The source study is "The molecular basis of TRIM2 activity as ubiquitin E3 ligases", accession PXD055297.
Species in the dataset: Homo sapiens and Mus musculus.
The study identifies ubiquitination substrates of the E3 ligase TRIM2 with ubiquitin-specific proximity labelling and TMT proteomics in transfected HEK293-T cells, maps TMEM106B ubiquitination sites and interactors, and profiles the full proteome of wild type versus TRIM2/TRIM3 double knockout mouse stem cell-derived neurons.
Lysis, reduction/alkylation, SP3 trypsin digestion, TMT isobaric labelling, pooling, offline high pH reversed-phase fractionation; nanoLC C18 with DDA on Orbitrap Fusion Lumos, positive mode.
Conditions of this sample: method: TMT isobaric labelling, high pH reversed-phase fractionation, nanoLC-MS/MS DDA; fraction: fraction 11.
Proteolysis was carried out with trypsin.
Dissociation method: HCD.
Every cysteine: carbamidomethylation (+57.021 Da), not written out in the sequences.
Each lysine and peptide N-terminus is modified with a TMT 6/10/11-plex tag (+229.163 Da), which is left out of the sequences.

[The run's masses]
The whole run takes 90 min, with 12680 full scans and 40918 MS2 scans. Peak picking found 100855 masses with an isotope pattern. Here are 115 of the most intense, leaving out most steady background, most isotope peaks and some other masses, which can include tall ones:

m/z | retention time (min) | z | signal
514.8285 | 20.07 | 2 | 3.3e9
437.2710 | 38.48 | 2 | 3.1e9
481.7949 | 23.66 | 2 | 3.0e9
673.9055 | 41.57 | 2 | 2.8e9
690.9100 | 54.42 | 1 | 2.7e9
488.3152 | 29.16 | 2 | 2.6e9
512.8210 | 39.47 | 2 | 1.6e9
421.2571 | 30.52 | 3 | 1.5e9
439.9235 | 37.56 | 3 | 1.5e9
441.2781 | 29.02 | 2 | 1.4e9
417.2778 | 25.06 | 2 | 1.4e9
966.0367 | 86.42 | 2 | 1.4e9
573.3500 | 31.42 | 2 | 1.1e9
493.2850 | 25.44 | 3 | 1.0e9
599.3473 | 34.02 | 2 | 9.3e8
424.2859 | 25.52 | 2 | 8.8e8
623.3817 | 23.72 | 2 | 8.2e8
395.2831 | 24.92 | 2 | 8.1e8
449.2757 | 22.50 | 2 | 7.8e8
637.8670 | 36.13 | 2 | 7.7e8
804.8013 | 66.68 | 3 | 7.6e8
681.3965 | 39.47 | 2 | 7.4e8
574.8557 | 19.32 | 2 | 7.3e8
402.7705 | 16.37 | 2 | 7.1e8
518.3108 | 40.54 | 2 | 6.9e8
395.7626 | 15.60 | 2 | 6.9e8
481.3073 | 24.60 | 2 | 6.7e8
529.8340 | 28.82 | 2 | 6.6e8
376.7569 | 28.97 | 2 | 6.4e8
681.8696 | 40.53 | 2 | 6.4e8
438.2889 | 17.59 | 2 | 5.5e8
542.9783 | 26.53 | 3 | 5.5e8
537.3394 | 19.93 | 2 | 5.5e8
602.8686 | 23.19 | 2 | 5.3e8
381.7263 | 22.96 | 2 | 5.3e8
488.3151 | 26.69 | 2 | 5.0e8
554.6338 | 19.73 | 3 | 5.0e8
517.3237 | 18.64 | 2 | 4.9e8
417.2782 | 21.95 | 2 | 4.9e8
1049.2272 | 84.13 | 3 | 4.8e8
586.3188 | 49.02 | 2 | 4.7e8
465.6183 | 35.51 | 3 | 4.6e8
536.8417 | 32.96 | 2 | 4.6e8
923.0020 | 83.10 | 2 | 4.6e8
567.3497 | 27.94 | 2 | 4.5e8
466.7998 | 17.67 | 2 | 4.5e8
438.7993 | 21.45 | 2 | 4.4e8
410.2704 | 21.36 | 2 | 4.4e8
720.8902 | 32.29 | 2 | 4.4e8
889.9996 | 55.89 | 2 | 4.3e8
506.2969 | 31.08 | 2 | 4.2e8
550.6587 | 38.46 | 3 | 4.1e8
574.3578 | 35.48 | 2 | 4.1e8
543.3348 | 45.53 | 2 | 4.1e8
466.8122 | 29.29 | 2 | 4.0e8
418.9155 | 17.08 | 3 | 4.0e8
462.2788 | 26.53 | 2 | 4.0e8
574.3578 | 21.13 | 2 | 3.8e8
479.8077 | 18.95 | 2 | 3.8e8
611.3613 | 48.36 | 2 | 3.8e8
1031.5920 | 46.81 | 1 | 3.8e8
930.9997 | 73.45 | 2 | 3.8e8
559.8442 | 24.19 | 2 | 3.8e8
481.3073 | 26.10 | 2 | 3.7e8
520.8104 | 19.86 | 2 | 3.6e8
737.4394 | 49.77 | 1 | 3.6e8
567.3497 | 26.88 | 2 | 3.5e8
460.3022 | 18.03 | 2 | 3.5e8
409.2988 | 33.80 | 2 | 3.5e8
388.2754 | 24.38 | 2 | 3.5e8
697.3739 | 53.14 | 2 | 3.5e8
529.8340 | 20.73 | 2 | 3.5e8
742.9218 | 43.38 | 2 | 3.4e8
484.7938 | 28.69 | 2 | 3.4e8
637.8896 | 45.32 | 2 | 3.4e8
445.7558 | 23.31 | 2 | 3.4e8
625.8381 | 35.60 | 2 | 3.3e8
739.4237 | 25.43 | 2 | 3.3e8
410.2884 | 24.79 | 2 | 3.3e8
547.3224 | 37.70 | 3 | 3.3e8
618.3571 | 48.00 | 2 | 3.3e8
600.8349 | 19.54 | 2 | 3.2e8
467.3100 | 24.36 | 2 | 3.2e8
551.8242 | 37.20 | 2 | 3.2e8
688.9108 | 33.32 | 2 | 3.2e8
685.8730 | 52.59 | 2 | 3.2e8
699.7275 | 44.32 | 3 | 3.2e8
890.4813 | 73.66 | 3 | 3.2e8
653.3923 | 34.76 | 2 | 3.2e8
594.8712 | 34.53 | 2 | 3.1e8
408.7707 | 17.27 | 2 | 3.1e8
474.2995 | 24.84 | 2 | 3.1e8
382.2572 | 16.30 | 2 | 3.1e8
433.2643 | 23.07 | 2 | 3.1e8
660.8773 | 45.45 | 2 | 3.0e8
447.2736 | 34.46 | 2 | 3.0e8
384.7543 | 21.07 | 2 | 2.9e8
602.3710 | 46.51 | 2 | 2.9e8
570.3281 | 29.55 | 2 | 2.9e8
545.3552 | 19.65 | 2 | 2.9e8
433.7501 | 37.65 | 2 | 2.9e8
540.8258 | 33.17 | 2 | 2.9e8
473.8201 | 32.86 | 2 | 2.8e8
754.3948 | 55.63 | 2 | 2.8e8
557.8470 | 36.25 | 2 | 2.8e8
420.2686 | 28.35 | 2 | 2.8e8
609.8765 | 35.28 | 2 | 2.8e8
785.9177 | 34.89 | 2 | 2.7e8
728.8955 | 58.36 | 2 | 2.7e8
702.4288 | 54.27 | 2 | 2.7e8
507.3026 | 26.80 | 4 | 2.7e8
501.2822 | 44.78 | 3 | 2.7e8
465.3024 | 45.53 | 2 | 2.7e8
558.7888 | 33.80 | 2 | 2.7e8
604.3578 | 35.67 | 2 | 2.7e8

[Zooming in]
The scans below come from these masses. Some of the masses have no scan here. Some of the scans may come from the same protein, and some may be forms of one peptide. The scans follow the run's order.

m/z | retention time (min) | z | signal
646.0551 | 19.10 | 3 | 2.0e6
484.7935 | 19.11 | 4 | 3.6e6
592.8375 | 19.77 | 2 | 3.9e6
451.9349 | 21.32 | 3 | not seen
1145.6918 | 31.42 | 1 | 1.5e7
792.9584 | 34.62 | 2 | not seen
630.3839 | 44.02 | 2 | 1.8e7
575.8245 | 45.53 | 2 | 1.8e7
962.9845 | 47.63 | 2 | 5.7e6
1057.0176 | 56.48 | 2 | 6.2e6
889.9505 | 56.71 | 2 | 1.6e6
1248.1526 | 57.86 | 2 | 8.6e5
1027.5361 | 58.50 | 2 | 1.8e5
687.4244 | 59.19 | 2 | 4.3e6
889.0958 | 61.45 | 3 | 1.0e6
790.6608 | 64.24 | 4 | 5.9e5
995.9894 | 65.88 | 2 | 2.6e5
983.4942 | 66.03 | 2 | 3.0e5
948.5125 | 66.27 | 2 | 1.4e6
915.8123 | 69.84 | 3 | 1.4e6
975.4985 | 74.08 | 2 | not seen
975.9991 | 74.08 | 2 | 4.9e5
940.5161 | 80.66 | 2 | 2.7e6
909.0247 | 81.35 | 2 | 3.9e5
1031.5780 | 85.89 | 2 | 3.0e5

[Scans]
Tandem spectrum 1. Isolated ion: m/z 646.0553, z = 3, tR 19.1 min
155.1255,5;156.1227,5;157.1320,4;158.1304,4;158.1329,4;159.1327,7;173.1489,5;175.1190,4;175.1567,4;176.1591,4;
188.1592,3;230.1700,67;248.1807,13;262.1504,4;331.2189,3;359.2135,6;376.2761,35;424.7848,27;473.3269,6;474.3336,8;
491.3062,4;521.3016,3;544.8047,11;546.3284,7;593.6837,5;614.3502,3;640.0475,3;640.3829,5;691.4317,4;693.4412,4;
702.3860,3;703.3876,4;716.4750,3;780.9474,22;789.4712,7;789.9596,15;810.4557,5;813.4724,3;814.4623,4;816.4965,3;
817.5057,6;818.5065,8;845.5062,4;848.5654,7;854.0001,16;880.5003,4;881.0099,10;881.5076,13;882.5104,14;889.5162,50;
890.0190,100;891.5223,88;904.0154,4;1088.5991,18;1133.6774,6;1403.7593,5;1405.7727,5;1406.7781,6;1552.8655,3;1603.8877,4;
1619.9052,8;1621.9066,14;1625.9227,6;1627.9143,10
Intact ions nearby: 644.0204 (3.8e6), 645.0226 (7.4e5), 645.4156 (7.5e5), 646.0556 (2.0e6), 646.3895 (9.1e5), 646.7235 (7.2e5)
Peaks accounted for: 376.28 -> y1+, 491.31 -> y2+, 848.57 -> y3+, 424.78 -> y3++, 546.33 -> y5++, 789.47 -> y7++, 359.21 -> b1+, 716.48 -> b2+, 845.51 -> b3+, 1088.60 -> b5+, 544.80 -> b5++, 780.95 -> b7++, 331.22 -> a1+, 640.05 -> parent-H2O+++, 640.38 -> parent-NH3+++, 230.17 -> whole tag
Ranking:
1) EKEQDKDK (confidence 99%)
From: Splicing regulatory glutamine/lysine-rich protein 1 (Srek1, Q8BZX4)

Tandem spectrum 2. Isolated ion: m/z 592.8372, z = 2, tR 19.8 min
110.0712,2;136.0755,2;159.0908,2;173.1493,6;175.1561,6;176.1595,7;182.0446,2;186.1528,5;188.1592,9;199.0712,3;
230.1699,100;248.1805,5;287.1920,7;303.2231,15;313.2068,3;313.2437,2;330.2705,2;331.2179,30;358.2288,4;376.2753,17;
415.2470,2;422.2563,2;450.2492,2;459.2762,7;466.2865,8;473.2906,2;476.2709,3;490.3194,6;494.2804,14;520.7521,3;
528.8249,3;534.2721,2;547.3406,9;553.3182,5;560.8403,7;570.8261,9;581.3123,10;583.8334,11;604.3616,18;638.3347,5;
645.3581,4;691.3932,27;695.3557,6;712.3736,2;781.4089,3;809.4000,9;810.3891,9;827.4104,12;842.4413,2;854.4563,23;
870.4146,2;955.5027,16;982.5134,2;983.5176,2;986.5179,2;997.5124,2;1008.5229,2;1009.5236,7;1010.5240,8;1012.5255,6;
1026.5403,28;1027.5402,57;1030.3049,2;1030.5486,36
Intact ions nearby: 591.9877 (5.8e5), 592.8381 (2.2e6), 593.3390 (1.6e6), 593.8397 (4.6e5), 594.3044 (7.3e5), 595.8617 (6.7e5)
Peaks accounted for: 376.28 -> y1+, 490.32 -> y2+, 547.34 -> y3+, 604.36 -> y4+, 691.39 -> y5+, 854.46 -> y6+, 331.22 -> b1+, 494.28 -> b2+, 581.31 -> b3+, 638.33 -> b4+, 695.36 -> b5+, 809.40 -> b6+, 473.29 -> y2-NH3+, 476.27 -> b2-H2O+, 303.22 -> a1+, 466.29 -> a2+, 553.32 -> a3+, 781.41 -> a6+, 583.83 -> parent-H2O++, 136.08 -> imm(Y), 230.17 -> whole tag
Ranking:
1) TYSGGNK (confidence 99%)
From: Phospholipid-transporting ATPase ABCA3 (Abca3, Q8R420) (or a close relative)

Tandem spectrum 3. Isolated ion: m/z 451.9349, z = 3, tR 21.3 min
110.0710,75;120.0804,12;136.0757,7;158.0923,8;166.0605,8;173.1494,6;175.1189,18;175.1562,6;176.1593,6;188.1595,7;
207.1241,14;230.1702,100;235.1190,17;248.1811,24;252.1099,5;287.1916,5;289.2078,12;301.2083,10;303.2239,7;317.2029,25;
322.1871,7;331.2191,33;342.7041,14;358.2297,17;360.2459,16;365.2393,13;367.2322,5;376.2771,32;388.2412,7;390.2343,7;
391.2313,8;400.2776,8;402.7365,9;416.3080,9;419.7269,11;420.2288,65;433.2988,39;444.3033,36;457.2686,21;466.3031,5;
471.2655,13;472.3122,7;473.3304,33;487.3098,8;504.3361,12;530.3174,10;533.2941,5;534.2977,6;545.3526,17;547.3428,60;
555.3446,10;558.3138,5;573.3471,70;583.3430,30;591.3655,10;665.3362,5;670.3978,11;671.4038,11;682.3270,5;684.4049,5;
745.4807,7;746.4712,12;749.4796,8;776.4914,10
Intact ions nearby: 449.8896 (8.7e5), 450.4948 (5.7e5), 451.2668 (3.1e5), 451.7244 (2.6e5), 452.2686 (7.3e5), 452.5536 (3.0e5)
Peaks accounted for: 376.28 -> y1+, 433.30 -> y2+, 547.34 -> y3+, 684.40 -> y4+, 342.70 -> y4++, 391.23 -> y5++, 331.22 -> b1+, 444.30 -> b2+, 573.35 -> b3+, 670.40 -> b4+, 530.32 -> y3-NH3+, 303.22 -> a1+, 416.31 -> a2+, 545.35 -> a3+, 110.07 -> imm(H), 230.17 -> whole tag
Ranking:
1) TLEPHNGK (confidence 99%)
From: Tyrosine-protein phosphatase non-receptor type 1 (Ptpn1, P35821)

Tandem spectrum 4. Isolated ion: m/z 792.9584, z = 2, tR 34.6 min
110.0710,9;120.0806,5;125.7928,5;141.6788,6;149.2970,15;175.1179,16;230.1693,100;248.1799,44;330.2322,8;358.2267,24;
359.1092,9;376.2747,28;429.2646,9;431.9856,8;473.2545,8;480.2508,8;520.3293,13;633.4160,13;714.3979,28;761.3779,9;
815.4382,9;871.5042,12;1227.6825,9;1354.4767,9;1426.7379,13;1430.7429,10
Peaks accounted for: 376.27 -> y1+, 520.33 -> y3+, 633.42 -> y4+, 871.50 -> y6+, 1227.68 -> y10+, 358.23 -> b1+, 429.26 -> b2+, 714.40 -> b5+, 815.44 -> b6+, 330.23 -> a1+, 110.07 -> imm(H), 230.17 -> whole tag
Ranking:
1) QAGLDTHLSGK (confidence 99%)
From: Transforming growth factor-beta-induced protein ig-h3 (Tgfbi, P82198)

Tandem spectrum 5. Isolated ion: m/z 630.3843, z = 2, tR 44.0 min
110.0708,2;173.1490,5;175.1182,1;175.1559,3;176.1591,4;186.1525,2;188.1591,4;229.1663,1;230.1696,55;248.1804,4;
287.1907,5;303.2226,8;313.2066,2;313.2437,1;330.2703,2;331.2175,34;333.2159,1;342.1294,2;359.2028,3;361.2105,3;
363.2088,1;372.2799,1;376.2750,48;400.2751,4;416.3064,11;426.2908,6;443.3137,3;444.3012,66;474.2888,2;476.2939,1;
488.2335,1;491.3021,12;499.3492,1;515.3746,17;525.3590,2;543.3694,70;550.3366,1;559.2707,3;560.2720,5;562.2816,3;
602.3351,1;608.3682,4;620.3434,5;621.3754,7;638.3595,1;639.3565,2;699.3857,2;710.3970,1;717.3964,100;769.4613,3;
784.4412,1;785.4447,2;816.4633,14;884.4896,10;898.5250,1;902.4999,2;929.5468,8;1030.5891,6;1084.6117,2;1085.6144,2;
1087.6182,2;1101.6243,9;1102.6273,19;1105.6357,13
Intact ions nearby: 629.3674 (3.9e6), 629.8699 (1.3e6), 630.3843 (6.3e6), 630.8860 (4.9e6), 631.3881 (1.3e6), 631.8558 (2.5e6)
Peaks accounted for: 376.28 -> y1+, 491.30 -> y2+, 620.34 -> y3+, 717.40 -> y4+, 359.20 -> y4++, 816.46 -> y5+, 929.55 -> y6+, 331.22 -> b1+, 444.30 -> b2+, 543.37 -> b3+, 769.46 -> b5+, 884.49 -> b6+, 602.34 -> y3-H2O+, 699.39 -> y4-H2O+, 426.29 -> b2-H2O+, 525.36 -> b3-H2O+, 303.22 -> a1+, 416.31 -> a2+, 515.37 -> a3+, 621.38 -> parent-H2O++, 342.13 -> internal-PED, 230.17 -> whole tag
Ranking:
1) TLVPEDK (confidence 99%)
From: Zinc transporter ZIP10 (Slc39a10, Q6P5F6)

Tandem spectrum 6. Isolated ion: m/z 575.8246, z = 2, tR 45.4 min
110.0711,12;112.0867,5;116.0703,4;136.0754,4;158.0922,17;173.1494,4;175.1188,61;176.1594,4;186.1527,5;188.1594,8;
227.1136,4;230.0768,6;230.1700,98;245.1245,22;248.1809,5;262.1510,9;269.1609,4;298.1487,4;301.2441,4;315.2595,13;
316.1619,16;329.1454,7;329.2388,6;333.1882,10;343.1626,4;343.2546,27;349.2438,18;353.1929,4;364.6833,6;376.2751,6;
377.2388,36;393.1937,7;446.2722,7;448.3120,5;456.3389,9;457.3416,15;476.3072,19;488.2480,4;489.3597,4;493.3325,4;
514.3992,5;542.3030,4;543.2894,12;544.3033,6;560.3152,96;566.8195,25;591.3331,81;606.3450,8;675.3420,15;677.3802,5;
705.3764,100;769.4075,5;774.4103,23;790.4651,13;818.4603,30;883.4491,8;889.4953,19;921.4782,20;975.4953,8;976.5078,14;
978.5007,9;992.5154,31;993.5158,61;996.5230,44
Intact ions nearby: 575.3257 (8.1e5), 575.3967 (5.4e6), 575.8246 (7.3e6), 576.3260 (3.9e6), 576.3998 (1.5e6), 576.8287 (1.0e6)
Peaks accounted for: 175.12 -> y1+, 262.15 -> y2+, 333.19 -> y3+, 446.27 -> y4+, 560.32 -> y5+, 675.34 -> y6+, 774.41 -> y7+, 377.24 -> b1+, 476.31 -> b2+, 591.33 -> b3+, 705.38 -> b4+, 818.46 -> b5+, 889.50 -> b6+, 158.09 -> y1-NH3+, 245.12 -> y2-NH3+, 316.16 -> y3-NH3+, 542.30 -> y5-H2O+, 543.29 -> y5-NH3+, 349.24 -> a1+, 448.31 -> a2+, 677.38 -> a4+, 790.47 -> a5+, 566.82 -> parent-H2O++, 230.08 -> internal-DN, 329.15 -> internal-VDN, 343.16 -> internal-DNI, 112.09 -> imm(R-NH3), 230.17 -> whole tag
Ranking:
1) FVDNIASR (confidence 99%)
From: Small ribosomal subunit protein mS27 (Mrps27, Q8BK72)

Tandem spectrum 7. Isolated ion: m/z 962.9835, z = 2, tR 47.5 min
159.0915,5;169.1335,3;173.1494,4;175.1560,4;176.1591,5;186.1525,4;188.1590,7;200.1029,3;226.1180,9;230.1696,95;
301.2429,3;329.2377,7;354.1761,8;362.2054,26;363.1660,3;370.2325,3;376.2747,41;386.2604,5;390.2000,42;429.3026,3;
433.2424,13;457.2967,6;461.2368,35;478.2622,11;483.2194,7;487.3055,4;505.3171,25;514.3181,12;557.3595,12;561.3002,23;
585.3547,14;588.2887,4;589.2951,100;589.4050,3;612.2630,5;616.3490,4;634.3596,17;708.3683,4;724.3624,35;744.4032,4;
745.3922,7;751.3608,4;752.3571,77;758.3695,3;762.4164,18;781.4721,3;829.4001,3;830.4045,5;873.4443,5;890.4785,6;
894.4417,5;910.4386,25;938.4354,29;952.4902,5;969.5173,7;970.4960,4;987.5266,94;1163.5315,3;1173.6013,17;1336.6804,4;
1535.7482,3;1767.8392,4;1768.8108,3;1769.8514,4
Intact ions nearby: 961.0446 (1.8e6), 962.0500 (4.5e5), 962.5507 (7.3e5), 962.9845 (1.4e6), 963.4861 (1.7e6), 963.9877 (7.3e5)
Peaks accounted for: 376.27 -> y1+, 505.32 -> y2+, 634.36 -> y3+, 762.42 -> y4+, 890.48 -> y5+, 987.53 -> y6+, 1173.60 -> y7+, 1336.68 -> y8+, 390.20 -> b1+, 461.24 -> b2+, 589.30 -> b3+, 752.36 -> b4+, 938.44 -> b5+, 487.31 -> y2-H2O+, 616.35 -> y3-H2O+, 744.40 -> y4-H2O+, 745.39 -> y4-NH3+, 873.44 -> y5-NH3+, 969.52 -> y6-H2O+, 970.50 -> y6-NH3+, 362.21 -> a1+, 433.24 -> a2+, 561.30 -> a3+, 724.36 -> a4+, 910.44 -> a5+, 200.10 -> internal-AQ, 226.12 -> internal-PQ, 354.18 -> internal-PQQ, 363.17 -> internal-AQY, 483.22 -> internal-PQQE, 612.26 -> internal-PQQEE, 159.09 -> imm(W), 230.17 -> whole tag
Ranking:
1) CAQYWPQQEEK (confidence 99%)
From: Tyrosine-protein phosphatase non-receptor type 1 (Ptpn1, P35821)

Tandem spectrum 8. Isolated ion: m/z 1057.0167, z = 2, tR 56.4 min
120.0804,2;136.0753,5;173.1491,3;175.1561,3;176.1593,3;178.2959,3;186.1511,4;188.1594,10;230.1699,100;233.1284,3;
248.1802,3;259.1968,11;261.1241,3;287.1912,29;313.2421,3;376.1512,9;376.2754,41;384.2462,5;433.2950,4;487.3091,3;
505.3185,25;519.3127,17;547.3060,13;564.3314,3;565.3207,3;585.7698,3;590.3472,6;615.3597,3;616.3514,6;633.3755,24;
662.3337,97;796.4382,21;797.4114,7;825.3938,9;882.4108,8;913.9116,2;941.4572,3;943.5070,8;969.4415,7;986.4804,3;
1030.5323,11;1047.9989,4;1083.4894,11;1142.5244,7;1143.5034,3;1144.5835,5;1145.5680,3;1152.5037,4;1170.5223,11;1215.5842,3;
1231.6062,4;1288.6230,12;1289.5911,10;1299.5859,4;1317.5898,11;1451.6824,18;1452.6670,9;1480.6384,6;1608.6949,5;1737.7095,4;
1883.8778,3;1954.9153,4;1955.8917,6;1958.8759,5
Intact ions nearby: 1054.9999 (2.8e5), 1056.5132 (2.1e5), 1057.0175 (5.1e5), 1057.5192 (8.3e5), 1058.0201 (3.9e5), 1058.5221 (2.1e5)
Peaks accounted for: 376.28 -> y1+, 505.32 -> y2+, 633.38 -> y3+, 796.44 -> y4+, 943.51 -> y5+, 1030.53 -> y6+, 1144.58 -> y7+, 1231.61 -> y8+, 1288.62 -> y9+, 1451.68 -> y10+, 913.91 -> y13++, 287.19 -> b1+, 384.25 -> b2+, 547.31 -> b3+, 662.33 -> b4+, 825.39 -> b5+, 882.41 -> b6+, 969.44 -> b7+, 1083.49 -> b8+, 1170.52 -> b9+, 1317.59 -> b10+, 1480.64 -> b11+, 1608.69 -> b12+, 487.31 -> y2-H2O+, 615.36 -> y3-H2O+, 616.35 -> y3-NH3+, 1152.50 -> b9-H2O+, 1299.59 -> b10-H2O+, 259.20 -> a1+, 519.31 -> a3+, 941.46 -> a7+, 1142.52 -> a9+, 1289.59 -> a10+, 1452.67 -> a11+, 1048.00 -> parent-H2O++, 233.13 -> internal-PY-CO, 261.12 -> internal-PY, 376.15 -> internal-PYD, 120.08 -> imm(F), 136.08 -> imm(Y), 230.17 -> whole tag
Ranking:
1) GPYDYGSNSFYQEK (confidence 99%)
From: Homeobox protein Hox-C6 (Hoxc6, P10629)

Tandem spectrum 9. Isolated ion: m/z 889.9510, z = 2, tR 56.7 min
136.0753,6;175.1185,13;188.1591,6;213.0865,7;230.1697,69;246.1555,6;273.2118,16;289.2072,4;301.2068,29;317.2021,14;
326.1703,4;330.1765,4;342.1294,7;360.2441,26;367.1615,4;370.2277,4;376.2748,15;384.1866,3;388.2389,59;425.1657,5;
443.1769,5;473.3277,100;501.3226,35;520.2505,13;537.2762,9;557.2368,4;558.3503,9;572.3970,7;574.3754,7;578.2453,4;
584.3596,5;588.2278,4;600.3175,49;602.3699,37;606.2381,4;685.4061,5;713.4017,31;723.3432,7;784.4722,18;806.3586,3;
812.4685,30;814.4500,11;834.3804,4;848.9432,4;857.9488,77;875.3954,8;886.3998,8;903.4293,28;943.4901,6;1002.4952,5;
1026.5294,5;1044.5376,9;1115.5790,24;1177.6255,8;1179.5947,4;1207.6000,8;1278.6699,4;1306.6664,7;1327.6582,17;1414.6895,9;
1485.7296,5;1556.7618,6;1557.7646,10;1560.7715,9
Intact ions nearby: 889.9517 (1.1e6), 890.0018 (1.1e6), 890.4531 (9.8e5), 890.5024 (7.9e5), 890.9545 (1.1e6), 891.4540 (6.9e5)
Peaks accounted for: 175.12 -> y1+, 246.16 -> y2+, 537.28 -> y4+, 723.34 -> y6+, 301.21 -> b1+, 388.24 -> b2+, 600.32 -> b4+, 713.40 -> b5+, 812.47 -> b6+, 330.18 -> y3-NH3+, 520.25 -> y4-NH3+, 903.43 -> y8-CH4SO+, 1002.50 -> y9-CH4SO+, 1115.58 -> y10-CH4SO+, 1327.66 -> y12-CH4SO+, 370.23 -> b2-H2O+, 1414.69 -> b11-H2O+, 273.21 -> a1+, 360.24 -> a2+, 685.41 -> a5+, 784.47 -> a6+, 857.95 -> parent-CH4SO++, 326.17 -> internal-PDL, 230.17 -> whole tag
Ranking:
1) ASPDLVPM[+15.9949]GEW[+3.9949]TAR (confidence 85%)
From: AP-2 complex subunit alpha-1 (Ap2a1, P17426)

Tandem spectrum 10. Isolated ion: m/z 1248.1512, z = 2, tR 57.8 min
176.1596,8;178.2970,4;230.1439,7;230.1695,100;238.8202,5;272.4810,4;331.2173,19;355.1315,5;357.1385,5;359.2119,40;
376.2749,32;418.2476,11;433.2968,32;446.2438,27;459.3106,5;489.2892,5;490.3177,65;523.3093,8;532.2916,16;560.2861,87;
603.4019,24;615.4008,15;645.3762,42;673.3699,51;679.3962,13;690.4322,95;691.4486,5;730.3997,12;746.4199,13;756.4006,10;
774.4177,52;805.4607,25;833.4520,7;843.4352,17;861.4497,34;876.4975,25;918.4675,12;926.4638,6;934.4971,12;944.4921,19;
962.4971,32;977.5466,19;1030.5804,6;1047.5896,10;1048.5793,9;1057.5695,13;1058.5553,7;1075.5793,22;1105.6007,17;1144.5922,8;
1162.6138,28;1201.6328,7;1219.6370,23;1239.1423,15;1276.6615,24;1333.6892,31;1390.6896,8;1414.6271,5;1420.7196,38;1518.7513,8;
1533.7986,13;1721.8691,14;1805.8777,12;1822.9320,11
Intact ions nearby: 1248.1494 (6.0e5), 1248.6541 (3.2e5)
Peaks accounted for: 376.27 -> y1+, 433.30 -> y2+, 490.32 -> y3+, 603.40 -> y4+, 690.43 -> y5+, 805.46 -> y6+, 876.50 -> y7+, 977.55 -> y8+, 1048.58 -> y9+, 1105.60 -> y10+, 1420.72 -> y15+, 1533.80 -> y16+, 1721.87 -> y18+, 1822.93 -> y19+, 359.21 -> b1+, 446.24 -> b2+, 560.29 -> b3+, 673.37 -> b4+, 774.42 -> b5+, 861.45 -> b6+, 962.50 -> b7+, 1075.58 -> b8+, 1162.61 -> b9+, 1219.64 -> b10+, 1276.66 -> b11+, 1390.69 -> b13+, 1518.75 -> b15+, 1805.88 -> b18+, 1030.58 -> y9-H2O+, 756.40 -> b5-H2O+, 843.44 -> b6-H2O+, 944.49 -> b7-H2O+, 1057.57 -> b8-H2O+, 1058.56 -> b8-NH3+, 1144.59 -> b9-H2O+, 1201.63 -> b10-H2O+, 331.22 -> a1+, 418.25 -> a2+, 532.29 -> a3+, 645.38 -> a4+, 746.42 -> a5+, 833.45 -> a6+, 934.50 -> a7+, 1047.59 -> a8+, 1239.14 -> parent-H2O++, 230.17 -> whole tag
Ranking:
1) ESNLTSTLSGGGGGATADSLGGK (confidence 99%)
From: Homeobox protein Hox-C6 (Hoxc6, P10629)

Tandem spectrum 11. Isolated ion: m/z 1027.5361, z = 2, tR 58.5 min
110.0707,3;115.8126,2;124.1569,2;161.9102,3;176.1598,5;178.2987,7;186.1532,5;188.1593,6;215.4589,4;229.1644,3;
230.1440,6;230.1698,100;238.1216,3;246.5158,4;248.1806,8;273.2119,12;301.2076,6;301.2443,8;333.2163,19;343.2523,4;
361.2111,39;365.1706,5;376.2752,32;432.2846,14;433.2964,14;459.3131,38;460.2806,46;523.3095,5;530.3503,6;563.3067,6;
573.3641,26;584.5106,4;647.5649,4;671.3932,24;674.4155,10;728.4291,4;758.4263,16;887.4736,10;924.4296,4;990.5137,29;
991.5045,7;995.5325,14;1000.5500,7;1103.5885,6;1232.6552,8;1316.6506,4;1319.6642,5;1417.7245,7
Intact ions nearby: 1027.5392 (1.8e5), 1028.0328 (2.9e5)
Peaks accounted for: 376.28 -> y1+, 523.31 -> y2+, 361.21 -> b1+, 460.28 -> b2+, 573.36 -> b3+, 674.42 -> b4+, 990.51 -> b7+, 1103.59 -> b8+, 1232.66 -> b9+, 1319.66 -> b10+, 459.31 -> y2-CH4SO+, 671.39 -> y4-CH4SO+, 758.43 -> y5-CH4SO+, 887.47 -> y6-CH4SO+, 1000.55 -> y7-CH4SO+, 1316.65 -> y10-CH4SO+, 333.22 -> a1+, 432.28 -> a2+, 995.53 -> parent-CH4SO++, 230.17 -> whole tag
Ranking:
1) MVITSNDIESPDM[+15.9949]K (confidence 99%)
From: HEAT repeat-containing protein 1 (Heatr1, G3X9B1)

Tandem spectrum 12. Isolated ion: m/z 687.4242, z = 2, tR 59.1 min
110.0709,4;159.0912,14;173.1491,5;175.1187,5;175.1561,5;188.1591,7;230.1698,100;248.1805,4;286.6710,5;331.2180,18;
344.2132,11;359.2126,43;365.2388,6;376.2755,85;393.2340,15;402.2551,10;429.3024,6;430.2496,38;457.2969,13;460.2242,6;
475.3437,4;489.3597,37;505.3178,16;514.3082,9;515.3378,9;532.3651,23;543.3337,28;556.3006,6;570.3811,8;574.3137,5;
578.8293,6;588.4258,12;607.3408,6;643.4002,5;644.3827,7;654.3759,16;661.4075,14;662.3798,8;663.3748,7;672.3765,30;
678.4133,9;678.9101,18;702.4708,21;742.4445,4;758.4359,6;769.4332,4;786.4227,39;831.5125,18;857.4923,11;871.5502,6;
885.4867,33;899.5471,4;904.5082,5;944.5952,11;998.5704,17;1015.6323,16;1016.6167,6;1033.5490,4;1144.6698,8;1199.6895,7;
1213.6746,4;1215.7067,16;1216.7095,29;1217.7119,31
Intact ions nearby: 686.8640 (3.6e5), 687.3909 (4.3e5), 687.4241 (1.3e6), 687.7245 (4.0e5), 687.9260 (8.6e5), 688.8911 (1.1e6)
Peaks accounted for: 376.28 -> y1+, 489.36 -> y2+, 588.43 -> y3+, 702.47 -> y4+, 831.51 -> y5+, 944.60 -> y6+, 1015.63 -> y7+, 359.21 -> b1+, 430.25 -> b2+, 543.33 -> b3+, 672.38 -> b4+, 786.42 -> b5+, 885.49 -> b6+, 998.57 -> b7+, 331.22 -> a1+, 402.26 -> a2+, 515.34 -> a3+, 644.38 -> a4+, 857.49 -> a6+, 678.41 -> parent-H2O++, 678.91 -> parent-NH3++, 230.17 -> whole tag
Ranking:
1) EALENVIK (confidence 99%)
From: HEAT repeat-containing protein 1 (Heatr1, G3X9B1)

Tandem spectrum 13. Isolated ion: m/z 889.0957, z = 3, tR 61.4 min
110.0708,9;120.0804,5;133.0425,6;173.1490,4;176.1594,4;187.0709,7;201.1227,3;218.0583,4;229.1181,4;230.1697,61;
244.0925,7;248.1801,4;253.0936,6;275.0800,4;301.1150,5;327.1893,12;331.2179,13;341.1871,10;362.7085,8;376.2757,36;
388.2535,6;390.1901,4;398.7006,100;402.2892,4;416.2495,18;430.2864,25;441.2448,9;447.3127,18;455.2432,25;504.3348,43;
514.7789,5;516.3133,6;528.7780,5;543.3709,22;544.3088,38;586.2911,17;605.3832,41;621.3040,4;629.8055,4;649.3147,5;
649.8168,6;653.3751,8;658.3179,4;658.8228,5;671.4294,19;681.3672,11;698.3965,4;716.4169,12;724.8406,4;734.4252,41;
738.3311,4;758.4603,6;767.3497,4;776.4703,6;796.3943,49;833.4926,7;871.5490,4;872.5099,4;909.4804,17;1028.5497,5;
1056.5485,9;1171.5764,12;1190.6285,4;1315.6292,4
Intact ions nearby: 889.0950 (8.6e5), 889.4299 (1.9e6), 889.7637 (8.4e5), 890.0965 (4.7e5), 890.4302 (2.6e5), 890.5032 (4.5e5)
Peaks accounted for: 376.28 -> y1+, 447.31 -> y2+, 504.33 -> y3+, 605.38 -> y4+, 734.43 -> y5+, 833.49 -> y6+, 1190.63 -> y11+, 416.25 -> b1+, 544.31 -> b2+, 681.37 -> b3+, 341.19 -> b3++, 796.39 -> b4+, 398.70 -> b4++, 909.48 -> b5+, 455.24 -> b5++, 1056.55 -> b6+, 528.78 -> b6++, 1171.58 -> b7+, 586.29 -> b7++, 629.81 -> b8++, 1315.63 -> b9+, 658.32 -> b9++, 738.33 -> b10++, 430.29 -> y2-NH3+, 716.42 -> y5-H2O+, 872.51 -> y7-H2O+, 390.19 -> b4-NH3++, 649.31 -> b9-H2O++, 388.25 -> a1+, 516.31 -> a2+, 653.38 -> a3+, 1028.55 -> a6+, 187.07 -> internal-GE, 201.12 -> internal-DL-CO, 218.06 -> internal-GC, 229.12 -> internal-DL, 244.09 -> internal-GGE, 253.09 -> internal-HD, 275.08 -> internal-GCG, 301.12 -> internal-GGGE, 110.07 -> imm(H), 120.08 -> imm(F), 133.04 -> imm(C(cam)), 230.17 -> whole tag, 649.82 -> b9-H2O++ isotope, 658.82 -> b9++ isotope
Ranking:
1) WQHDLFDSGCGGGEGVETGAK (confidence 99%)
From: Aly/REF export factor 2 (Alyref2, Q9JJW6)

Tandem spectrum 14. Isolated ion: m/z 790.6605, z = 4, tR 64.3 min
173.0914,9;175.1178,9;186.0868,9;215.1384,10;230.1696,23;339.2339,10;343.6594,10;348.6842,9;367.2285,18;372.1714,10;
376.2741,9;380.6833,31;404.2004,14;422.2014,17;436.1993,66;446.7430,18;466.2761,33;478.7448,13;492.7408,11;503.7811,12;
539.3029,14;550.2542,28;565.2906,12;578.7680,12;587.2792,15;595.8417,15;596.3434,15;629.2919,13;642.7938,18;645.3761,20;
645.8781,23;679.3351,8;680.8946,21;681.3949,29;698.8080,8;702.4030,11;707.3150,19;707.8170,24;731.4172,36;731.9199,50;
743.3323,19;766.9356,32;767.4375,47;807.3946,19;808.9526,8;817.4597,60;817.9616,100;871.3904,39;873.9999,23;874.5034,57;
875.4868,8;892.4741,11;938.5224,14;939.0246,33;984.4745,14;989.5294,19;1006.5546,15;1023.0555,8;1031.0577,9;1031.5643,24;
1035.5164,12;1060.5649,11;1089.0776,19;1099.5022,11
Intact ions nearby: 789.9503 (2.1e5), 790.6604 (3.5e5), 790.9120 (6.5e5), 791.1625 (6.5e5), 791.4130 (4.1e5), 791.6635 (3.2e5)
Peaks accounted for: 175.12 -> y1+, 466.28 -> y4+, 1006.55 -> y8+, 503.78 -> y8++, 539.30 -> y9++, 595.84 -> y10++, 645.38 -> y11++, 680.89 -> y12++, 731.42 -> y13++, 766.94 -> y14++, 817.46 -> y15++, 874.00 -> y16++, 938.52 -> y17++, 1031.06 -> y19++, 367.23 -> b1+, 629.29 -> b3+, 343.66 -> b4++, 743.33 -> b5+, 372.17 -> b5++, 871.39 -> b6+, 436.20 -> b6++, 984.47 -> b7+, 492.74 -> b7++, 1099.50 -> b8+, 550.25 -> b8++, 578.77 -> b9++, 642.79 -> b10++, 707.32 -> b11++, 702.40 -> y6-NH3+, 892.47 -> y7-NH3+, 446.74 -> y7-NH3++, 989.53 -> y8-NH3+, 1060.56 -> y9-NH3+, 808.95 -> y15-NH3++, 565.29 -> b3-CH4SO+, 679.34 -> b5-CH4SO+, 807.39 -> b6-CH4SO+, 698.81 -> b11-NH3++, 339.23 -> a1+, 173.09 -> internal-TA, 186.09 -> internal-GQ, 215.14 -> internal-IT, 230.17 -> whole tag, 596.34 -> y10++ isotope, 645.88 -> y11++ isotope, 681.39 -> y12++ isotope, 707.82 -> b11++ isotope, 731.92 -> y13++ isotope, 767.44 -> y14++ isotope, 817.96 -> y15++ isotope
Ranking:
1) HM[+15.9949]DGGQIDGQEITATAVLAPW[+3.9949]PRPPPR (confidence 90%)
From: RNA-binding protein with serine-rich domain 1 (Rnps1, Q99M28)

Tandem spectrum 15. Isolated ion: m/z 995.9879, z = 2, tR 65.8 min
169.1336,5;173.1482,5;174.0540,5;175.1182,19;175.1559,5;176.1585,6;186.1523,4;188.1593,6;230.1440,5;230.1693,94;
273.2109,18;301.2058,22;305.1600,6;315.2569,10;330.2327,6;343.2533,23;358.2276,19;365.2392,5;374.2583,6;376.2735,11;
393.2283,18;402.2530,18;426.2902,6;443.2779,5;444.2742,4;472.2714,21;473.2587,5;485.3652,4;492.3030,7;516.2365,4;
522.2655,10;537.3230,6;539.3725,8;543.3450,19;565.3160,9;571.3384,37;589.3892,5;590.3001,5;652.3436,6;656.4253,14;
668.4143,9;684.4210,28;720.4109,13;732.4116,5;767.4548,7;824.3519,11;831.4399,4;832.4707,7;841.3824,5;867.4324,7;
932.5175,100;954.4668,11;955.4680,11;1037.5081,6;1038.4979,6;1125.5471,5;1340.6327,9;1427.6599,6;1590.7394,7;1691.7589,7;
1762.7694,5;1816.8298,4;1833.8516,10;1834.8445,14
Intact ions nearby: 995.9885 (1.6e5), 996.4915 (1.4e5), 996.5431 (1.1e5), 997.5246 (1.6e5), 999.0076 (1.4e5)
Peaks accounted for: 175.12 -> y1+, 393.23 -> y3+, 522.27 -> y4+, 841.38 -> y6+, 1037.51 -> y8+, 301.21 -> b1+, 402.25 -> b2+, 565.32 -> b3+, 652.34 -> b4+, 867.43 -> b6+, 954.47 -> b7+, 1816.83 -> b14+, 305.16 -> y2-NH3+, 824.35 -> y6-NH3+, 273.21 -> a1+, 374.26 -> a2+, 537.32 -> a3+, 230.17 -> whole tag, 955.47 -> b7+ isotope
Ranking:
1) ATYSTNSPVW[+3.9949]EEAFR (confidence 90%)
From: Extended synaptotagmin-1 (Esyt1, Q3U7R1)

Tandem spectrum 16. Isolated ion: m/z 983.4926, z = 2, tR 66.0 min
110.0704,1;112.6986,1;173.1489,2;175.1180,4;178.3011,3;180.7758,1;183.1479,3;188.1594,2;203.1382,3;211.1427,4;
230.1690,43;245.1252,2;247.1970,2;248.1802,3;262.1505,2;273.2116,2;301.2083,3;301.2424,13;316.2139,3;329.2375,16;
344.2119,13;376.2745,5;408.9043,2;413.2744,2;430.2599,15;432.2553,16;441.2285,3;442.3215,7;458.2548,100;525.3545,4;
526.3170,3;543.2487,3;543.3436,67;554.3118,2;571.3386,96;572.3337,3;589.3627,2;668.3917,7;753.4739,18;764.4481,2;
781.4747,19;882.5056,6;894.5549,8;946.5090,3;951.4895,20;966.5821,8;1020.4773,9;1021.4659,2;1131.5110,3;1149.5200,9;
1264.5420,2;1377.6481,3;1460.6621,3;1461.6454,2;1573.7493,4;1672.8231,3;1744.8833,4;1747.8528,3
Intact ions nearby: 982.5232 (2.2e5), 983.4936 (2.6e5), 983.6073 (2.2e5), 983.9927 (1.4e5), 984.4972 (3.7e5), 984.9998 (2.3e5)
Peaks accounted for: 175.12 -> y1+, 262.15 -> y2+, 432.26 -> y4+, 1020.48 -> y10+, 1149.52 -> y11+, 1264.54 -> y12+, 329.24 -> b1+, 442.32 -> b2+, 589.36 -> b3+, 946.51 -> b6+, 245.13 -> y2-NH3+, 1131.51 -> y11-H2O+, 1460.66 -> y14-CH4SO+, 1573.75 -> y15-CH4SO+, 525.35 -> b3-CH4SO+, 753.47 -> b5-CH4SO+, 882.51 -> b6-CH4SO+, 301.24 -> a1+, 951.49 -> parent-CH4SO++, 230.17 -> whole tag
Ranking:
1) VLM[+15.9949]LDEPTSGMDAVSR (confidence 99%)
From: Phospholipid-transporting ATPase ABCA3 (Abca3, Q8R420)

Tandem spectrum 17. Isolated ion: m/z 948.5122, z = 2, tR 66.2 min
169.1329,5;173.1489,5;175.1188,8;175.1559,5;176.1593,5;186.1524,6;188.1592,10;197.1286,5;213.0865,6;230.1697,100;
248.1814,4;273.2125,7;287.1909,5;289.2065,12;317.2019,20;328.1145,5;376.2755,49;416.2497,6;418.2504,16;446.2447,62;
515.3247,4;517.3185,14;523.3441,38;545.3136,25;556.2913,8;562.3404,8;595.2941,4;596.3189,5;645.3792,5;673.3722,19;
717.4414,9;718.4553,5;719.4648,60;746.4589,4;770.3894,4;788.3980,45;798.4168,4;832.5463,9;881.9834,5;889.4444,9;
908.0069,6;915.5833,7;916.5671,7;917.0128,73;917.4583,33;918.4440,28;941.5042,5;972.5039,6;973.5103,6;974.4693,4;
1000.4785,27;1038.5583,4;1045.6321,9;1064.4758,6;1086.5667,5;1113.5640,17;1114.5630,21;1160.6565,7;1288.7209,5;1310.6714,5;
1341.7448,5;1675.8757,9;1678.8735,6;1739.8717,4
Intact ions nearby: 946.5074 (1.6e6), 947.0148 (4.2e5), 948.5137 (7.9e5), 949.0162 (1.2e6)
Peaks accounted for: 376.28 -> y1+, 523.34 -> y2+, 719.46 -> y4+, 832.55 -> y5+, 317.20 -> b1+, 446.24 -> b2+, 545.31 -> b3+, 673.37 -> b4+, 788.40 -> b5+, 1064.48 -> b7+, 915.58 -> y6-CH4SO+, 770.39 -> b5-H2O+, 1000.48 -> b7-CH4SO+, 1113.56 -> b8-CH4SO+, 289.21 -> a1+, 418.25 -> a2+, 517.32 -> a3+, 645.38 -> a4+, 169.13 -> internal-PV-CO, 197.13 -> internal-PV, 230.17 -> whole tag, 1114.56 -> b8-CH4SO+ isotope
Ranking:
1) SEVQDEM[+15.9949]LPVFK (confidence 99%)
From: HEAT repeat-containing protein 1 (Heatr1, G3X9B1)

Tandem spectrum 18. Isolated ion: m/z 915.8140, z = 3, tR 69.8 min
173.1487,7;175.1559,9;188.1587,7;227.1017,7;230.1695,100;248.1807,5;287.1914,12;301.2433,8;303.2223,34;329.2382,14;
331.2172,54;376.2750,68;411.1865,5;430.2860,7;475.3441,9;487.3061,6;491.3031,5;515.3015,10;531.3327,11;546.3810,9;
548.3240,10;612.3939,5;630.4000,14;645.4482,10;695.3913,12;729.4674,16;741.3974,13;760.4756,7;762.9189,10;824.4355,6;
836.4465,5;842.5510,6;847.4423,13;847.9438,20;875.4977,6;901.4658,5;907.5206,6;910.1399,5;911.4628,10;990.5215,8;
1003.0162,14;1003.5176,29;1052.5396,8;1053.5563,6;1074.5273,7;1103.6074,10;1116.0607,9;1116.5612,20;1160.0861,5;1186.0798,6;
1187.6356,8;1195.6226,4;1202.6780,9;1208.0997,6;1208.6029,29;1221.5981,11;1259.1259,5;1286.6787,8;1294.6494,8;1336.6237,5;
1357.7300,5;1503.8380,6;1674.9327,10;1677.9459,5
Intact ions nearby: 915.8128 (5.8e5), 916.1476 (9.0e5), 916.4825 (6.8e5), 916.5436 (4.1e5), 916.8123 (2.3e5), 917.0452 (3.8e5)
Peaks accounted for: 376.28 -> y1+, 491.30 -> y2+, 548.32 -> y3+, 695.39 -> y4+, 824.44 -> y5+, 911.46 -> y6+, 1074.53 -> y7+, 1221.60 -> y8+, 1336.62 -> y9+, 847.44 -> y10++, 1003.02 -> y13++, 1116.06 -> y15++, 1208.10 -> y17++, 331.22 -> b1+, 515.30 -> b3+, 741.40 -> b5+, 1052.54 -> b8+, 762.92 -> b10++, 836.45 -> b11++, 303.22 -> a1+, 487.31 -> a3+, 910.14 -> parent-NH3+++, 411.19 -> internal-PSPE, 230.17 -> whole tag, 847.94 -> y10++ isotope, 1003.52 -> y13++ isotope, 1116.56 -> y15++ isotope
Ranking:
1) TPSPEPVDKDFYSEFGDK (confidence 99%)
From: Nischarin (Nisch, Q80TM9)

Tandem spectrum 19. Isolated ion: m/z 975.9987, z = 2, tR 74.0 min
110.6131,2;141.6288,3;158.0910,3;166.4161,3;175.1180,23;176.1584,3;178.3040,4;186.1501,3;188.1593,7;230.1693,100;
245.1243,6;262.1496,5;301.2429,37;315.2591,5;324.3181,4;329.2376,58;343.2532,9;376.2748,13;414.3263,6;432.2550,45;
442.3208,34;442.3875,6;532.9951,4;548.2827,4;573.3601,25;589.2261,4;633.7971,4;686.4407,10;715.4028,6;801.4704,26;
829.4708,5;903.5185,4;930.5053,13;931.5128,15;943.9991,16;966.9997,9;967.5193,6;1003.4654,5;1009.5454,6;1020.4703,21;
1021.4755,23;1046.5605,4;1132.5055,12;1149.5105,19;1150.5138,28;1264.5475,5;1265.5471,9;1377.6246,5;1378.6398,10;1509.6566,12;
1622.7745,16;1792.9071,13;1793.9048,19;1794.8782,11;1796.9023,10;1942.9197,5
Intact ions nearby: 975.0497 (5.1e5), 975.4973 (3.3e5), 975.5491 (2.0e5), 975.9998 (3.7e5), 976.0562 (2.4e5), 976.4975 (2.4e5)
Peaks accounted for: 175.12 -> y1+, 262.15 -> y2+, 432.26 -> y4+, 1020.47 -> y10+, 1149.51 -> y11+, 1264.55 -> y12+, 1377.62 -> y13+, 329.24 -> b1+, 442.32 -> b2+, 573.36 -> b3+, 686.44 -> b4+, 801.47 -> b5+, 930.51 -> b6+, 158.09 -> y1-NH3+, 245.12 -> y2-NH3+, 1009.55 -> b7-H2O+, 301.24 -> a1+, 414.33 -> a2+, 589.23 -> internal-PTSGMD, 230.17 -> whole tag, 931.51 -> b6+ isotope, 1021.48 -> y10+ isotope, 1150.51 -> y11+ isotope, 1265.55 -> y12+ isotope, 1378.64 -> y13+ isotope
Ranking:
1) VLMLDEPTSGMDAVSR via the M+1 peak (confidence 99%)
From: Phospholipid-transporting ATPase ABCA3 (Abca3, Q8R420)

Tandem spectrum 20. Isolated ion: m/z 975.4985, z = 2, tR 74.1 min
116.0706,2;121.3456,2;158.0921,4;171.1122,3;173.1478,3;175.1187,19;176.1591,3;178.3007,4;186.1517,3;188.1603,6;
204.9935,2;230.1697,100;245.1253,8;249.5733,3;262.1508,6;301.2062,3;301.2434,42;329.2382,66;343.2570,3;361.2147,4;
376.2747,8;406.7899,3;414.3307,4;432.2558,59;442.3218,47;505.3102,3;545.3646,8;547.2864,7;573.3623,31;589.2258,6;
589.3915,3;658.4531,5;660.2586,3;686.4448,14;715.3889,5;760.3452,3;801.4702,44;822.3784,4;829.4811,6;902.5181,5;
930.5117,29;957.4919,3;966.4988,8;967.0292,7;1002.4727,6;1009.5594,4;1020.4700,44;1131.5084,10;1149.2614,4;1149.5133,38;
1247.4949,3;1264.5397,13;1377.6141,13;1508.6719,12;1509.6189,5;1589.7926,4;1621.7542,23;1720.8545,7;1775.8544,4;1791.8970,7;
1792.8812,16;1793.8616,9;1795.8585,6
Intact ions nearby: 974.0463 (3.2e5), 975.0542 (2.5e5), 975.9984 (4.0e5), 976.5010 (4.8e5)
Against scan 16, the neutral mass is about 15.99 Da lighter. The peaks in common include scan 16's b1+, b2+, y1+, y2+, y4+, y10+, y11+ and y12+. Moved by the same mass: that scan's b3+ to 573.36, b6+ to 930.51.
Peaks accounted for: 175.12 -> y1+, 262.15 -> y2+, 361.21 -> y3+, 432.26 -> y4+, 547.29 -> y5+, 822.38 -> y8+, 1020.47 -> y10+, 1149.51 -> y11+, 1264.54 -> y12+, 1377.61 -> y13+, 1508.67 -> y14+, 1621.75 -> y15+, 329.24 -> b1+, 442.32 -> b2+, 573.36 -> b3+, 686.44 -> b4+, 801.47 -> b5+, 930.51 -> b6+, 1589.79 -> b13+, 1775.85 -> b15+, 158.09 -> y1-NH3+, 245.13 -> y2-NH3+, 1002.47 -> y10-H2O+, 1131.51 -> y11-H2O+, 1009.56 -> b7-H2O+, 301.24 -> a1+, 414.33 -> a2+, 545.36 -> a3+, 658.45 -> a4+, 902.52 -> a6+, 966.50 -> parent-H2O++, 171.11 -> internal-AV, 589.23 -> internal-PTSGMD, 230.17 -> whole tag
Ranking:
1) VLMLDEPTSGMDAVSR (confidence 99%)
From: Phospholipid-transporting ATPase ABCA3 (Abca3, Q8R420)

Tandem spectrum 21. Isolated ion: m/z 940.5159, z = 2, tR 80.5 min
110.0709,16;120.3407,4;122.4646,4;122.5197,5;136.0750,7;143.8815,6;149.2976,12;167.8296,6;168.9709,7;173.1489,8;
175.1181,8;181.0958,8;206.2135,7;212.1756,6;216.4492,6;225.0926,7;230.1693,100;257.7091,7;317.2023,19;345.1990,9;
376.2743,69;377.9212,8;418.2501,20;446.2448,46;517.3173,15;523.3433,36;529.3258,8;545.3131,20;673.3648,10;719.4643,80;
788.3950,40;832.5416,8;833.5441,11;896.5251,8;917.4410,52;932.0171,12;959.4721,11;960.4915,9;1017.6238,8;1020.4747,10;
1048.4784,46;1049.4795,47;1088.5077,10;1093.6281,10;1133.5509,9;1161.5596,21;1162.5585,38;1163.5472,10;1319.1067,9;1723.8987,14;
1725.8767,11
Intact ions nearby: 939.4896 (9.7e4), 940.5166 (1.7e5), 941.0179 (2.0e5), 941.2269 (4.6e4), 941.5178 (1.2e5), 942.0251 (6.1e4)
Relative to scan 17, the neutral mass is about 15.99 Da lighter. The peaks in common include scan 17's b2+, b3+, b4+, b5+, y1+, y2+, y4+ and y5+. Shifted by that mass: scan 17's b7+ to 1048.48.
Peaks accounted for: 376.27 -> y1+, 523.34 -> y2+, 719.46 -> y4+, 832.54 -> y5+, 317.20 -> b1+, 446.24 -> b2+, 545.31 -> b3+, 673.36 -> b4+, 788.40 -> b5+, 917.44 -> b6+, 1048.48 -> b7+, 1161.56 -> b8+, 418.25 -> a2+, 517.32 -> a3+, 230.17 -> whole tag, 1049.48 -> b7+ isotope
Ranking:
1) SEVQDEMLPVFK (confidence 99%)
From: HEAT repeat-containing protein 1 (Heatr1, G3X9B1)

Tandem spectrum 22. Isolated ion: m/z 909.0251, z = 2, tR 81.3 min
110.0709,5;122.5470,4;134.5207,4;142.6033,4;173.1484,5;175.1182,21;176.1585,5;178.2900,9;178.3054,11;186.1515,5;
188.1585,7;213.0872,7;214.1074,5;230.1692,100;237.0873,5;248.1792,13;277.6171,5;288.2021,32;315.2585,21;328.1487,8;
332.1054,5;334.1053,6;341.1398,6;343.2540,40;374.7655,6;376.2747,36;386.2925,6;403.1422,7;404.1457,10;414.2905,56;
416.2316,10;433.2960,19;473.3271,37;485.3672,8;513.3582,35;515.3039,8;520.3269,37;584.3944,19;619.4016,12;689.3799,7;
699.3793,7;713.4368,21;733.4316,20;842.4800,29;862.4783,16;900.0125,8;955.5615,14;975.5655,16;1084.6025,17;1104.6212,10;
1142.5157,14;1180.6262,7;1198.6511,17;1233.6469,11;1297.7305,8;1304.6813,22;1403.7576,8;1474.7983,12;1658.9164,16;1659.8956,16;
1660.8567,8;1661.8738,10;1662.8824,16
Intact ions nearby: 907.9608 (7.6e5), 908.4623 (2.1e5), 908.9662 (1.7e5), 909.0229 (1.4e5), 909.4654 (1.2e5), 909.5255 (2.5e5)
Peaks accounted for: 376.27 -> y1+, 433.30 -> y2+, 520.33 -> y3+, 619.40 -> y4+, 733.43 -> y5+, 862.48 -> y6+, 975.57 -> y7+, 1104.62 -> y8+, 1233.65 -> y9+, 1304.68 -> y10+, 1403.76 -> y11+, 1474.80 -> y12+, 343.25 -> b1+, 414.29 -> b2+, 513.36 -> b3+, 584.39 -> b4+, 713.44 -> b5+, 842.48 -> b6+, 955.56 -> b7+, 1084.60 -> b8+, 1198.65 -> b9+, 1297.73 -> b10+, 1180.63 -> b9-H2O+, 315.26 -> a1+, 386.29 -> a2+, 485.37 -> a3+, 900.01 -> parent-H2O++, 230.17 -> whole tag
Ranking:
1) LAVAEELENVSGK (confidence 99%)
From: Retinol dehydrogenase 13 (Rdh13, Q8CEE7)

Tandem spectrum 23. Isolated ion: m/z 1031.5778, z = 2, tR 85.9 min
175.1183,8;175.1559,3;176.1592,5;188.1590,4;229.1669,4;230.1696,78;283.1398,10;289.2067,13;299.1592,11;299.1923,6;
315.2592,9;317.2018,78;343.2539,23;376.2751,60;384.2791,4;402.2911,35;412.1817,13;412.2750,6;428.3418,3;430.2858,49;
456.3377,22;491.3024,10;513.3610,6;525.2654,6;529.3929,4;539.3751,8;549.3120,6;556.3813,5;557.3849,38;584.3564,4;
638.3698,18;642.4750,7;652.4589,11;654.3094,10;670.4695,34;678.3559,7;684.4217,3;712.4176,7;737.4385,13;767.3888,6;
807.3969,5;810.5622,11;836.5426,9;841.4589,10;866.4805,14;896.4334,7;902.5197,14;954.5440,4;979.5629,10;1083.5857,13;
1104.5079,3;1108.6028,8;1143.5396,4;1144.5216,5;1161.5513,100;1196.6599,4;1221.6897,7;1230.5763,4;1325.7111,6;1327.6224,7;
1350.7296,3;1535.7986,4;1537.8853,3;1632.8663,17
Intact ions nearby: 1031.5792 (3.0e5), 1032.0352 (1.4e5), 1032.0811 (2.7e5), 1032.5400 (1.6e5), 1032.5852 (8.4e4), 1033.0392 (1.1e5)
Peaks accounted for: 376.28 -> y1+, 491.30 -> y2+, 638.37 -> y3+, 737.44 -> y4+, 866.48 -> y5+, 979.56 -> y6+, 1108.60 -> y7+, 1221.69 -> y8+, 1350.73 -> y9+, 1535.80 -> y11+, 1632.87 -> y12+, 317.20 -> b1+, 430.29 -> b2+, 584.36 -> b4+, 712.42 -> b5+, 841.46 -> b6+, 954.54 -> b7+, 1083.59 -> b8+, 1196.66 -> b9+, 1325.71 -> b10+, 412.28 -> b2-H2O+, 289.21 -> a1+, 402.29 -> a2+, 684.42 -> a5+, 283.14 -> internal-PGQ, 412.18 -> internal-PGQE, 525.27 -> internal-PGQEL, 654.31 -> internal-PGQELE, 230.17 -> whole tag
Ranking:
1) SIPGQELEIEVFDK (confidence 99%)
From: Extended synaptotagmin-1 (Esyt1, Q3U7R1)

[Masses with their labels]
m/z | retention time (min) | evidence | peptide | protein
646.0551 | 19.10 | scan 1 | EKEQDKDK | Srek1
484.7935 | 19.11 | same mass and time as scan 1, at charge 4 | EKEQDKDK | Srek1
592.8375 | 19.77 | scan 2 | TYSGGNK | Abca3 (or a close relative)
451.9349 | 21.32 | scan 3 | TLEPHNGK | Ptpn1
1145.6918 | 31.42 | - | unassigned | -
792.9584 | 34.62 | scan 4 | QAGLDTHLSGK | Tgfbi
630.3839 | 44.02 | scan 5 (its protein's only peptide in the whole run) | TLVPEDK | Slc39a10 (rests on one peptide)
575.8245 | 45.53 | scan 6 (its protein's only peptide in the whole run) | FVDNIASR | Mrps27 (rests on one peptide)
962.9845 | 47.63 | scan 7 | CAQYWPQQEEK | Ptpn1
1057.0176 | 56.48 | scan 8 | GPYDYGSNSFYQEK | Hoxc6
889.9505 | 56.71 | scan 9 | ASPDLVPM[+15.9949]GEW[+3.9949]TAR | Ap2a1
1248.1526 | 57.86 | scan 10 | ESNLTSTLSGGGGGATADSLGGK | Hoxc6
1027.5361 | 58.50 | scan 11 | MVITSNDIESPDM[+15.9949]K | Heatr1
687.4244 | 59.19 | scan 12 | EALENVIK | Heatr1
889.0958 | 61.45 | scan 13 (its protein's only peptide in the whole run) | WQHDLFDSGCGGGEGVETGAK | Alyref2 (rests on one peptide)
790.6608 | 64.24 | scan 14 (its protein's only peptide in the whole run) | HM[+15.9949]DGGQIDGQEITATAVLAPW[+3.9949]PRPPPR | Rnps1 (rests on one peptide)
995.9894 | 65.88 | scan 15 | ATYSTNSPVW[+3.9949]EEAFR | Esyt1
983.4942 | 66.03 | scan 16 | VLM[+15.9949]LDEPTSGMDAVSR | Abca3
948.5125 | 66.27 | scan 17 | SEVQDEM[+15.9949]LPVFK | Heatr1
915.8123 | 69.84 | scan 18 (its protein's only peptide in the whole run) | TPSPEPVDKDFYSEFGDK | Nisch (rests on one peptide)
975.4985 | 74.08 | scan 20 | VLMLDEPTSGMDAVSR | Abca3
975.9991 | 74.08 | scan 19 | VLMLDEPTSGMDAVSR via the M+1 peak | Abca3
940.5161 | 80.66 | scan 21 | SEVQDEMLPVFK | Heatr1
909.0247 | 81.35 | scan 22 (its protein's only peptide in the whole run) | LAVAEELENVSGK | Rdh13 (rests on one peptide)
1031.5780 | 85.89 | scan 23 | SIPGQELEIEVFDK | Esyt1

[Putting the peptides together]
- Scans 2, 16, 19 and 20: 2 peptides of Phospholipid-transporting ATPase ABCA3 (Abca3, Q8R420). These scans cover residues 685-700 and 1514-1520 of its 1704 residues. 1 of the peptides could also come from a close relative.
- Scans 3 and 7: 2 peptides of Tyrosine-protein phosphatase non-receptor type 1 (Ptpn1, P35821). These scans cover residues 121-131 and 316-323 of its 432 residues.
- Scans 8 and 10: 2 peptides of Homeobox protein Hox-C6 (Hoxc6, P10629). These scans cover residues 68-81 and 199-221 of its 235 residues.
- Scans 11, 12, 17 and 21: 3 peptides of HEAT repeat-containing protein 1 (Heatr1, G3X9B1). These scans cover residues 607-620, 642-649 and 1489-1500 of its 2143 residues.
- Scans 15 and 23: 2 peptides of Extended synaptotagmin-1 (Esyt1, Q3U7R1). These scans cover residues 506-520 and 697-710 of its 1092 residues.